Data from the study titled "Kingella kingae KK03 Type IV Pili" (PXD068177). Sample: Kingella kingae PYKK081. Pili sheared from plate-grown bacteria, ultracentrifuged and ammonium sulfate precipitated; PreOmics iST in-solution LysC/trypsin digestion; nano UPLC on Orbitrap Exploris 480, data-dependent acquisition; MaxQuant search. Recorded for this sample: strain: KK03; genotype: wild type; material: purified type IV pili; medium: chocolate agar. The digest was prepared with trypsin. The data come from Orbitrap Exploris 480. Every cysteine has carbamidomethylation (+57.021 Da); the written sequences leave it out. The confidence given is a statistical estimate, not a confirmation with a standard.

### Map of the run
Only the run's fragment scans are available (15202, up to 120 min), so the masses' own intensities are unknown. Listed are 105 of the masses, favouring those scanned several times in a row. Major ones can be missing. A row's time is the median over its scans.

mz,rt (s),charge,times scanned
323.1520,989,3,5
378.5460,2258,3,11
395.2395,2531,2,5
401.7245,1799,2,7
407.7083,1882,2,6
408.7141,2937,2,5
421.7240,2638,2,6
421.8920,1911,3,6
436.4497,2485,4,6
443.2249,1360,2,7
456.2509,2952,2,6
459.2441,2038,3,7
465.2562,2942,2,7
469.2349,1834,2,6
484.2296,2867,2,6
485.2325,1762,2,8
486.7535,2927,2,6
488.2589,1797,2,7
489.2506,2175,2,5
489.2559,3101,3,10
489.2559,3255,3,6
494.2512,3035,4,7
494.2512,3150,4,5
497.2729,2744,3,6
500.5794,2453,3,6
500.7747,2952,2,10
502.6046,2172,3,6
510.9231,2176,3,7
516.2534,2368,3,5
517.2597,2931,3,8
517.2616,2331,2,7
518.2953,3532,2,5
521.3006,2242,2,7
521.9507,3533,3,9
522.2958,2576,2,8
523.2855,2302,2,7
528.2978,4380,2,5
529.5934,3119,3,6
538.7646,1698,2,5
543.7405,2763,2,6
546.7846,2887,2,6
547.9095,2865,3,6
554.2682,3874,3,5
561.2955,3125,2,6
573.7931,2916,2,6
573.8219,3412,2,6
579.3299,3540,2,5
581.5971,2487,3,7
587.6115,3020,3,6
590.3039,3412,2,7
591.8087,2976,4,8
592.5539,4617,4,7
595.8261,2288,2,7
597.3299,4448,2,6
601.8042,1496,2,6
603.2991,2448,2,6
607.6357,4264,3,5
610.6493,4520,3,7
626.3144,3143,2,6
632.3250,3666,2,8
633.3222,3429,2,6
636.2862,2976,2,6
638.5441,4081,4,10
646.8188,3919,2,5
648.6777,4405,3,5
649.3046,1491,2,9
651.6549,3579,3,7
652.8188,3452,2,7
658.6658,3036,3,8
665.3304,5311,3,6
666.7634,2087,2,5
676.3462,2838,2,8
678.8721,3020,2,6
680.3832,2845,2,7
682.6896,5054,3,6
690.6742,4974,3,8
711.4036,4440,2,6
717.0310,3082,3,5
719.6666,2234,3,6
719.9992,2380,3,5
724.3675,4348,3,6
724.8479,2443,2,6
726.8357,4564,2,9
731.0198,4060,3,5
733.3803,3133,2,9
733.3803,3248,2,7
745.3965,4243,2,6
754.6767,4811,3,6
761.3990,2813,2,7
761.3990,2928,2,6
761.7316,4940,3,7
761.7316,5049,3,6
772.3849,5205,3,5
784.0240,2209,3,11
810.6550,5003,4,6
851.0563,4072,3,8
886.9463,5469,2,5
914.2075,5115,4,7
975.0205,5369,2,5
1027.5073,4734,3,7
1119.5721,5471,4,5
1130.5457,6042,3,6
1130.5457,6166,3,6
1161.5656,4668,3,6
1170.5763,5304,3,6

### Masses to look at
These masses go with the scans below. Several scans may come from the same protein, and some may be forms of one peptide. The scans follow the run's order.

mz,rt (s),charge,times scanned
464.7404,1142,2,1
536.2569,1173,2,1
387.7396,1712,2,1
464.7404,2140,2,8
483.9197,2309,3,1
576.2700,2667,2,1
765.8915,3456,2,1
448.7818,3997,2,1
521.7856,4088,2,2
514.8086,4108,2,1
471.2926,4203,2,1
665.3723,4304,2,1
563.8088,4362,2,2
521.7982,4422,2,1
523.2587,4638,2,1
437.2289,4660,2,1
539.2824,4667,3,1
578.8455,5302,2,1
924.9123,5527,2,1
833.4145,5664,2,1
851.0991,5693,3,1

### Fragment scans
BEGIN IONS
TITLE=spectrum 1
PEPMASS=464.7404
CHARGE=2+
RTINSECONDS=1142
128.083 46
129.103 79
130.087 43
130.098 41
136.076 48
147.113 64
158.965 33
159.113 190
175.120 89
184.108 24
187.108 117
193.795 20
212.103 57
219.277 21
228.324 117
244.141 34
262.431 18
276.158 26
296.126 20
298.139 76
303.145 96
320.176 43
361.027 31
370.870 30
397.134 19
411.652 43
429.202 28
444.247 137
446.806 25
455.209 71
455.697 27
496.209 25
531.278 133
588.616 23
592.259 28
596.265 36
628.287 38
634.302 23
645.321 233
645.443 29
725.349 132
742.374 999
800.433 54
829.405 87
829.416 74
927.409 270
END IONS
Peaks accounted for:
147.113 y1 +K
276.158 y2 +E
444.247 y4 +PA
531.278 y5 +S
645.321 y6 +N
742.374 y7 +P
829.405 y8 +S
187.108 b2 +VS
129.103 y1-H2O
130.087 y1-NH3
725.349 y7-NH3
159.113 a2
184.108 int(PN-CO)
212.103 int(PN)
298.139 int(PAE)
596.265 int(PNSPAE)
Candidate peptides:
1) VSPNSPAEK [near certain]

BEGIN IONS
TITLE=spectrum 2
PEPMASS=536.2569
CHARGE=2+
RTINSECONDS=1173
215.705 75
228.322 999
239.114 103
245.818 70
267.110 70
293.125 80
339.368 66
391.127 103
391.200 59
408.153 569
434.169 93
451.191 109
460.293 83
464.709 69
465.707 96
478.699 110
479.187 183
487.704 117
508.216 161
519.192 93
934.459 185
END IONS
Peaks accounted for:
460.293 y4
934.459 y8
267.110 b2 +HE
479.187 b4-H2O
239.114 a2
Candidate peptides:
1) HEETDATIR [very likely]

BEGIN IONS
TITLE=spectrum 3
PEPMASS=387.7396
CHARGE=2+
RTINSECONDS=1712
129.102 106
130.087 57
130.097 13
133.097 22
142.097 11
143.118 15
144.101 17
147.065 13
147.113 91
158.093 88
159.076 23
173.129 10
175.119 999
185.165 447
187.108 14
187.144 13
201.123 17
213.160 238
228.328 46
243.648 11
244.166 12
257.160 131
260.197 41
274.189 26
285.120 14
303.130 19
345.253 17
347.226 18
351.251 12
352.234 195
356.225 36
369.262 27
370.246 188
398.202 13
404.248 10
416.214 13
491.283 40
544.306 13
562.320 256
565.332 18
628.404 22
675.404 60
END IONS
Peaks accounted for:
147.113 y1 +K
260.197 y2 +L
347.226 y3 +S
404.248 y4 +G
491.283 y5 +S
562.320 y6 +A
675.404 y7 +I
213.160 b2 +VI
129.102 y1-H2O
130.087 y1-NH3
544.306 y6-H2O
185.165 a2
303.130 int(ASGS)
Candidate peptides:
1) VIASGSLK [near certain]

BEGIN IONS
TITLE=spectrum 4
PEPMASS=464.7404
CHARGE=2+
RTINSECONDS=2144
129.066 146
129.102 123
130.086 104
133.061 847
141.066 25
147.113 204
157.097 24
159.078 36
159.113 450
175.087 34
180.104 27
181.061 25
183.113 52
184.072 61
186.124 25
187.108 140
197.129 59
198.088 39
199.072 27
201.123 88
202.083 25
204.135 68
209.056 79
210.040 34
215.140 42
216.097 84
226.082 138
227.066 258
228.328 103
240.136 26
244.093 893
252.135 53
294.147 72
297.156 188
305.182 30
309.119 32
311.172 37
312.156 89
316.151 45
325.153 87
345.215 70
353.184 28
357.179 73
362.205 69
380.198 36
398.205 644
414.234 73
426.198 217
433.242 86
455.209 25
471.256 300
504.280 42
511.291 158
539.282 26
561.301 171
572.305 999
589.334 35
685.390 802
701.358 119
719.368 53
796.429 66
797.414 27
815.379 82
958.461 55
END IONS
Peaks accounted for:
147.113 y1 +K
187.108 b2 +VS
398.205 b4 +PN
129.102 y1-H2O
130.086 y1-NH3
380.198 b4-H2O
159.113 a2
Candidate peptides:
1) VSPNSPAEK [likely]
Another precursor seems to contribute: SVEVGAEGTGAAGTGK, 3+, precursor 464.23. Ions: y2 204.135, y3 305.182, b3 316.151, y4 362.205, y5 433.242, y6 504.280, y7 561.301, y9 719.368

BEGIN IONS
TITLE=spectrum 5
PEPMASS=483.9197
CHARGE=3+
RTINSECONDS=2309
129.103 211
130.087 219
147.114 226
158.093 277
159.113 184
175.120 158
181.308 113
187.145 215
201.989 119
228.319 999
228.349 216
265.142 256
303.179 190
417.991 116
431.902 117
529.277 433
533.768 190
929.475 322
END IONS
Peaks accounted for:
175.120 y1 +R
303.179 y2 +Q
529.277 y4 +PE
265.142 y4²⁺
929.475 y8
533.768 y9²⁺ +H
158.093 a2
Candidate peptides:
1) NAVVHGIETPEQR [very likely]

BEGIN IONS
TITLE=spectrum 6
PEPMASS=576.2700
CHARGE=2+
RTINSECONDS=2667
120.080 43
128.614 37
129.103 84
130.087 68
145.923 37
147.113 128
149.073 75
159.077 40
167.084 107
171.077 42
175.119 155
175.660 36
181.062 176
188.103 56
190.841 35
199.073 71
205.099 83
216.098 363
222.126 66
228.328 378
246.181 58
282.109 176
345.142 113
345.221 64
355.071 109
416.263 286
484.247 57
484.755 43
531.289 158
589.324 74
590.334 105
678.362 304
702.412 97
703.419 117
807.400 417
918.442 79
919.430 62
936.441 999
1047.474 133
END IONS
Peaks accounted for:
175.119 y1 +R
345.221 y3 +AV
416.263 y4 +A
531.289 y5 +D
678.362 y6 +F
807.400 y7 +E
936.441 y8 +E
216.098 b2 +SQ
345.142 b3 +E
918.442 y8-H2O
1047.474 y9-NH3
199.073 b2-NH3
188.103 a2
120.080 imm F
Candidate peptides:
1) SQEEFDAAVR [near certain]

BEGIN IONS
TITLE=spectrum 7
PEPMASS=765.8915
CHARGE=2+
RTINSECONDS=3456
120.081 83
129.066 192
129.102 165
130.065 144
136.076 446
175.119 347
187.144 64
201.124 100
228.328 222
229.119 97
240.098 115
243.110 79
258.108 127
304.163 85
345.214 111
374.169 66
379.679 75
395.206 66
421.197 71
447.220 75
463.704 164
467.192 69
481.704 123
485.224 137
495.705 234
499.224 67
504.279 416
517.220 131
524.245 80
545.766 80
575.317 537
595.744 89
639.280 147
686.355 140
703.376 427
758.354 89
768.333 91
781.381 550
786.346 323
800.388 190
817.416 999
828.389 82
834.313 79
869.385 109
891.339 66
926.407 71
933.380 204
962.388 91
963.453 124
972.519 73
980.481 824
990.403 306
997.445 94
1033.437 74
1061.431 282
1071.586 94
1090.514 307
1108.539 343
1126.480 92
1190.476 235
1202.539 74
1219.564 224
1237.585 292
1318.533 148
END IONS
Peaks accounted for:
447.220 y4
972.519 y9
1071.586 y10 +V
129.102 y1-H2O
201.124 y2-NH3
Candidate peptides:
1) EGSSVVNIQAVNDAK [toss-up]
Another precursor seems to contribute: VEGHTDFM(+15.99)GAEQYNQALSER, 3+, precursor 766.67. Ions: y1 175.119, b2 229.119, y2 304.163, y4 504.279, b5 524.245, y5 575.317, y6 703.376, b7 786.346, y7 817.416, b8 933.380, y8 980.481, b9 990.403, b10 1061.431, y9 1108.539, b11 1190.476, y10 1237.585, b12 1318.533

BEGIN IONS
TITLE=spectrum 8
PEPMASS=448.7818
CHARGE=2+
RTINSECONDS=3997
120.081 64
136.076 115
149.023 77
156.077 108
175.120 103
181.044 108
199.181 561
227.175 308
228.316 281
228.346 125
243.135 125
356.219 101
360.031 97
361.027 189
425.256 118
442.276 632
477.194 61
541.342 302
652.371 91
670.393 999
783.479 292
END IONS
Peaks accounted for:
175.120 y1 +R
442.276 y4 +PIG
541.342 y5 +V
670.393 y6 +E
783.479 y7 +L
227.175 b2 +IL
356.219 b3 +E
425.256 y4-NH3
652.371 y6-H2O
199.181 a2
243.135 int(LE)
Candidate peptides:
1) ILEVPIGR [near certain]

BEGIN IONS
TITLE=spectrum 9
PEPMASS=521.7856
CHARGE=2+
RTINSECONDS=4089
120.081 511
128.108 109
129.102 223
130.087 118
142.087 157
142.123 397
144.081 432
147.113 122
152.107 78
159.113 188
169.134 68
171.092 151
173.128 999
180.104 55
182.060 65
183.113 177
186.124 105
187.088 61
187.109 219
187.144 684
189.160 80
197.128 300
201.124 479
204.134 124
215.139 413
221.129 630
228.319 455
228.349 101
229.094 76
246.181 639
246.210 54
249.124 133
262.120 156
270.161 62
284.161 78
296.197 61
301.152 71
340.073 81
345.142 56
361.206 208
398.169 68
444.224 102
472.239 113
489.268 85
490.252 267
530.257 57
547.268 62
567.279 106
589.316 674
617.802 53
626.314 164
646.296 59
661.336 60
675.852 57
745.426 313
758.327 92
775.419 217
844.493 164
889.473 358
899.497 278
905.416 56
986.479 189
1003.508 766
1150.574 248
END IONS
Peaks accounted for: -
Candidate peptides: no peptide assigned

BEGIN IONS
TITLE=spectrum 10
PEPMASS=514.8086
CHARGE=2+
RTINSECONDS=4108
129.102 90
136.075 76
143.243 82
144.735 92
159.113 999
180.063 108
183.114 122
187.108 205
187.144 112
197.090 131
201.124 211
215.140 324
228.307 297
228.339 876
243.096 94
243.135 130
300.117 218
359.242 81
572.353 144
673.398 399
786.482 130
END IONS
Peaks accounted for:
359.242 y3 +ALR
572.353 y5 +NV
673.398 y6 +T
786.482 y7 +L
243.135 b2 +EL
215.140 a2
Candidate peptides:
1) ELLTNVALR [near certain]

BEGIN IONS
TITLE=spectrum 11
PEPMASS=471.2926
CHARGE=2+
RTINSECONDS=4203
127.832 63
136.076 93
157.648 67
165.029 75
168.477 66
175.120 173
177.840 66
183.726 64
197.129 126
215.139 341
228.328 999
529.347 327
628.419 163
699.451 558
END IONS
Peaks accounted for:
175.120 y1 +R
529.347 y4 +QLL
628.419 y5 +V
699.451 y6 +A
215.139 a2
Candidate peptides:
1) EIAVQLLR [very likely]

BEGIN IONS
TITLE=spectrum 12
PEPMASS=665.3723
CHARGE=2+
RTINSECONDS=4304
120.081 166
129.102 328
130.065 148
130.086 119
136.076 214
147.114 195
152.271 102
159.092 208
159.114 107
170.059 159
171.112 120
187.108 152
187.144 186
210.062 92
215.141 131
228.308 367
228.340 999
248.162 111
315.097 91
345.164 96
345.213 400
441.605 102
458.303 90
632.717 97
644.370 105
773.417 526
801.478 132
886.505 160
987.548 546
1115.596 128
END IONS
Peaks accounted for:
644.370 y5
773.417 y6 +E
886.505 y7 +I
987.548 y8 +T
1115.596 y9 +Q
215.141 b2 +LT
187.144 a2
Candidate peptides:
1) LTQTIEELVQR [near certain]

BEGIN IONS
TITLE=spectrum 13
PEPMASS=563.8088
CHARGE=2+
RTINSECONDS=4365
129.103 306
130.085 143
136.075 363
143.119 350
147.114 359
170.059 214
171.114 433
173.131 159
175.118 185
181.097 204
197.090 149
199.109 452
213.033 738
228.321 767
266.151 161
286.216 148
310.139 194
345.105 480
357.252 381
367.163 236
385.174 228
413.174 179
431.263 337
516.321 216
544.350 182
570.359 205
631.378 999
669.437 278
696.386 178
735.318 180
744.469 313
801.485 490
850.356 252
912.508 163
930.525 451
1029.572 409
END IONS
Peaks accounted for:
147.114 y1 +K
357.252 y3 +PL
570.359 y5 +VN
669.437 y6 +V
345.105 b3 +DND
129.103 y1-H2O
130.085 y1-NH3
Candidate peptides:
1) DNDLVVNPLK [near certain]

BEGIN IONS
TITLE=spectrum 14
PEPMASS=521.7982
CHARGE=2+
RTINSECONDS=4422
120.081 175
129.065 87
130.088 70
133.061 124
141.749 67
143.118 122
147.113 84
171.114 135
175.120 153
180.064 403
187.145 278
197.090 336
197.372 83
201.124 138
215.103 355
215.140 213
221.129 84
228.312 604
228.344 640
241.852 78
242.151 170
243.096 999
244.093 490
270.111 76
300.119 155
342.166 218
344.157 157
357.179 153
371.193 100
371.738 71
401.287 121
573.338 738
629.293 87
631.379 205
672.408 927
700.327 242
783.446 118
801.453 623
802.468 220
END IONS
Peaks accounted for:
175.120 y1 +R
401.287 y3 +II
573.338 y5 +GD
672.408 y6 +V
801.453 y7 +E
129.065 b2 +AG
242.151 b3 +L
371.193 b4 +E
783.446 y7-H2O
Candidate peptides:
1) AGLEVGDIIR [near certain]

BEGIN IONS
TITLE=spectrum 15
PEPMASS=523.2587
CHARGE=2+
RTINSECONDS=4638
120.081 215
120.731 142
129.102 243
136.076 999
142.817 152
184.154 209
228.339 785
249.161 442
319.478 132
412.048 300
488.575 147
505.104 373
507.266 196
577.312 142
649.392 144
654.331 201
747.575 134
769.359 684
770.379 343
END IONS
Peaks accounted for:
507.266 y4
654.331 y5 +F
769.359 y6 +D
249.161 a2
120.081 imm F
136.076 imm Y
Candidate peptides:
1) YLDFAFNR [very likely]

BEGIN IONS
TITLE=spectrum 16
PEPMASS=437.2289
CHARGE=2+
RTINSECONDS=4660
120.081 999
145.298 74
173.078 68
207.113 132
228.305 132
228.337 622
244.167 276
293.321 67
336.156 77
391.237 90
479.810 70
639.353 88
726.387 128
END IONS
Peaks accounted for:
244.167 y2 +PK
391.237 y3 +F
639.353 y5 +FT
726.387 y6 +S
207.113 a2
336.156 int(SFT)
120.081 imm F
Candidate peptides:
1) FSFTFPK [near certain]

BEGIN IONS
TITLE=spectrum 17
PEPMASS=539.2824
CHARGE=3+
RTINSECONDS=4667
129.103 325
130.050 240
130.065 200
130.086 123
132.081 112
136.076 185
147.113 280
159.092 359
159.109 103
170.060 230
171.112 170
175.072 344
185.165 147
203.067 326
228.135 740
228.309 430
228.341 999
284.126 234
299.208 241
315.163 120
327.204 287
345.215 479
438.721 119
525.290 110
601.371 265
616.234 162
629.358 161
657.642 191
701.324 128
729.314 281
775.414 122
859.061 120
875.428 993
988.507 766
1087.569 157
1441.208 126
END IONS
Peaks accounted for:
147.113 y1 +K
875.428 y7
988.507 y8 +L
1087.569 y9 +V
629.358 y11²⁺ +AV
203.067 b2 +DS
129.103 y1-H2O
130.086 y1-NH3
284.126 b3-H2O
175.072 a2
228.135 int(VGA)
327.204 int(VGAV)
136.076 imm Y
Candidate peptides:
1) DSVGAVVLGEYEHIK [very likely]

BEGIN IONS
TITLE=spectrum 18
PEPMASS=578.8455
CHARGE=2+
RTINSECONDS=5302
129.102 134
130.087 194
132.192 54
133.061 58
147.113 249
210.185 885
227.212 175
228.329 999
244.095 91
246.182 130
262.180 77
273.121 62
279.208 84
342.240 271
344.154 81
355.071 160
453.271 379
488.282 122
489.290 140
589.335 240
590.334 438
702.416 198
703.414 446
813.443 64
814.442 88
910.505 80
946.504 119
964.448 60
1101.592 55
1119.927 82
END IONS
Peaks accounted for: -
Candidate peptides: no reliable match

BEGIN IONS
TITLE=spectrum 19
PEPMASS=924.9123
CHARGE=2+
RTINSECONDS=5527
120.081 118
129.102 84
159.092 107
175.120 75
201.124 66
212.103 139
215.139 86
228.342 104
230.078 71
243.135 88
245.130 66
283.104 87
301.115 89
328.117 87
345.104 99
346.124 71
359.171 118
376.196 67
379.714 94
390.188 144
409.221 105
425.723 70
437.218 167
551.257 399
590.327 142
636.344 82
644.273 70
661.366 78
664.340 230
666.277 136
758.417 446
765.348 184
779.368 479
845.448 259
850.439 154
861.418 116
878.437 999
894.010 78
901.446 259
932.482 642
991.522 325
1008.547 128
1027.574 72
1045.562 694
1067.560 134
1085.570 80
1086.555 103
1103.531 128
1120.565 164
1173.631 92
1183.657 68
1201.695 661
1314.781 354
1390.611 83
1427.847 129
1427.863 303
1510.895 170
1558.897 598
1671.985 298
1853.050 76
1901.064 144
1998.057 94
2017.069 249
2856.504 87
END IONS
Peaks accounted for:
901.446 y7
1390.611 y12
346.124 b3 +ESE
129.102 y1-H2O
328.117 b3-H2O
120.081 imm F
Candidate peptides:
1) ESELSAESDPFSEFFK [toss-up]

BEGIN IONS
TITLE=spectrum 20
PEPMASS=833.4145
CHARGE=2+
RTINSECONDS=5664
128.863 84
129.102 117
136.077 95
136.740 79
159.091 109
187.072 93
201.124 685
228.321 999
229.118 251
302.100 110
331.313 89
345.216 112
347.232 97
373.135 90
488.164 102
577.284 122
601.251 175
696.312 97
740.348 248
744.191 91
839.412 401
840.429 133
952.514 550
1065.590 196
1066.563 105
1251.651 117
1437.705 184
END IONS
Peaks accounted for:
347.232 y3 +LSK
577.284 y5 +DD
740.348 y6 +Y
839.412 y7 +V
952.514 y8 +I
1065.590 y9 +L
1251.651 y11 +DA
1437.705 y13 +GE
229.118 b2 +DI
601.251 b6
129.102 y1-H2O
696.312 b7-H2O
201.124 a2
187.072 int(GE)
302.100 int(GED)
373.135 int(GEDA)
136.077 imm Y
Candidate peptides:
1) DIGEDALIVYDDLSK [near certain]

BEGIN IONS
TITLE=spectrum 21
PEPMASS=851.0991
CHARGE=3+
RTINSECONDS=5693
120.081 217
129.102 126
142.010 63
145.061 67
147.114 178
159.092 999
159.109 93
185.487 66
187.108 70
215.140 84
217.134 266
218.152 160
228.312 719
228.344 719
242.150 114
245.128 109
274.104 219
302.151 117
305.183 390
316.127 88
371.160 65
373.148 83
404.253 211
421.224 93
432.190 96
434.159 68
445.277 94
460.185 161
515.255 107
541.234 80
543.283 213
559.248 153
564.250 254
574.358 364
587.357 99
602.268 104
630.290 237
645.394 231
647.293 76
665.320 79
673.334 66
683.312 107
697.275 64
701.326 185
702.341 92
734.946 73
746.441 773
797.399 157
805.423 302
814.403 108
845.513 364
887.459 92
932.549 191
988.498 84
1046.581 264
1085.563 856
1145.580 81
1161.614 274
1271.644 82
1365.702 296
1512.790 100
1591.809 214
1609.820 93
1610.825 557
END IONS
Peaks accounted for:
147.114 y1 +K
218.152 y2 +A
305.183 y3 +S
404.253 y4 +V
574.358 y6 +GI
645.394 y7 +A
746.441 y8 +T
845.513 y9 +V
932.549 y10 +S
1046.581 y11 +N
1161.614 y12 +D
1365.702 y14 +GF
1512.790 y15 +F
1609.820 y16 +P
805.423 y16²⁺
145.061 b2 +SG
274.104 b3 +E
460.185 b4 +W
559.248 b5 +V
630.290 b6 +A
701.326 b7 +A
814.403 b8 +I
129.102 y1-H2O
1591.809 y16-H2O
988.498 y21-NH3²⁺
541.234 b5-H2O
683.312 b7-H2O
432.190 a4
673.334 a7
187.108 int(SV)
217.134 int(PF-CO)
242.150 int(VAA)
245.128 int(PF)
302.151 int(PFG)
564.250 int(PFGFD)
120.081 imm F
159.092 imm W
Candidate peptides:
1) SGEWVAAIGAPFGFDNSVTAGIVSAK [near certain]

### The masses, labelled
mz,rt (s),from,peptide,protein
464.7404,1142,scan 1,VSPNSPAEK,mucD
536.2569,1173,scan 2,HEETDATIR,frzE
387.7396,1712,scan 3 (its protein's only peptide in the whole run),VIASGSLK,rplO (rests on one peptide)
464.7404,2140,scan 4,VSPNSPAEK (uncertain),"mucD, if the peptide is right"
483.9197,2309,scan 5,NAVVHGIETPEQR,frzE
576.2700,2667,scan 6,SQEEFDAAVR,mucD
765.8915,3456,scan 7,EGSSVVNIQAVNDAK (uncertain),"mucD, if the peptide is right"
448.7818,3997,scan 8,ILEVPIGR,atpA
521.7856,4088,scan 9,unknown,-
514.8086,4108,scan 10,ELLTNVALR,typA
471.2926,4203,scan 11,EIAVQLLR,frzE
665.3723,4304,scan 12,LTQTIEELVQR,frzE
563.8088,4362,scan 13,DNDLVVNPLK,typA
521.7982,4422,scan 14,AGLEVGDIIR,mucD
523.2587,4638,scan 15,YLDFAFNR,frzE
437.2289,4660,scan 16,FSFTFPK,frzE
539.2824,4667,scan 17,DSVGAVVLGEYEHIK,atpA
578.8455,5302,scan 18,unknown,-
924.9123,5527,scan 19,ESELSAESDPFSEFFK (uncertain),"mucD, if the peptide is right"
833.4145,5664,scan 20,DIGEDALIVYDDLSK,atpA
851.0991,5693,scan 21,SGEWVAAIGAPFGFDNSVTAGIVSAK,mucD

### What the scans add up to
- Scans 1, 6, 14 and 21: 4 peptides of Probable periplasmic serine endoprotease DegP-like (mucD, A0AAX2J4T5). These scans cover residues 186-211, 318-336 and 455-464 of its 488 residues. Scans 4, 7 and 19 may belong here too.
- Scans 2, 5, 11, 12, 15 and 16: 6 peptides of Chemotaxis protein CheA (frzE, A0AAX2J1A8). These scans cover residues 342-349, 493-503, 554-583 and 696-702 of its 704 residues.
- Scans 8, 17 and 20: 3 peptides of ATP synthase subunit alpha (atpA, A0AAX2J1X2). These scans cover residues 69-83, 94-101 and 251-265 of its 515 residues.
- Scans 10 and 13: 2 peptides of Large ribosomal subunit assembly factor BipA (typA, A0AAX2J5H0). These scans cover residues 337-345 and 528-537 of its 605 residues.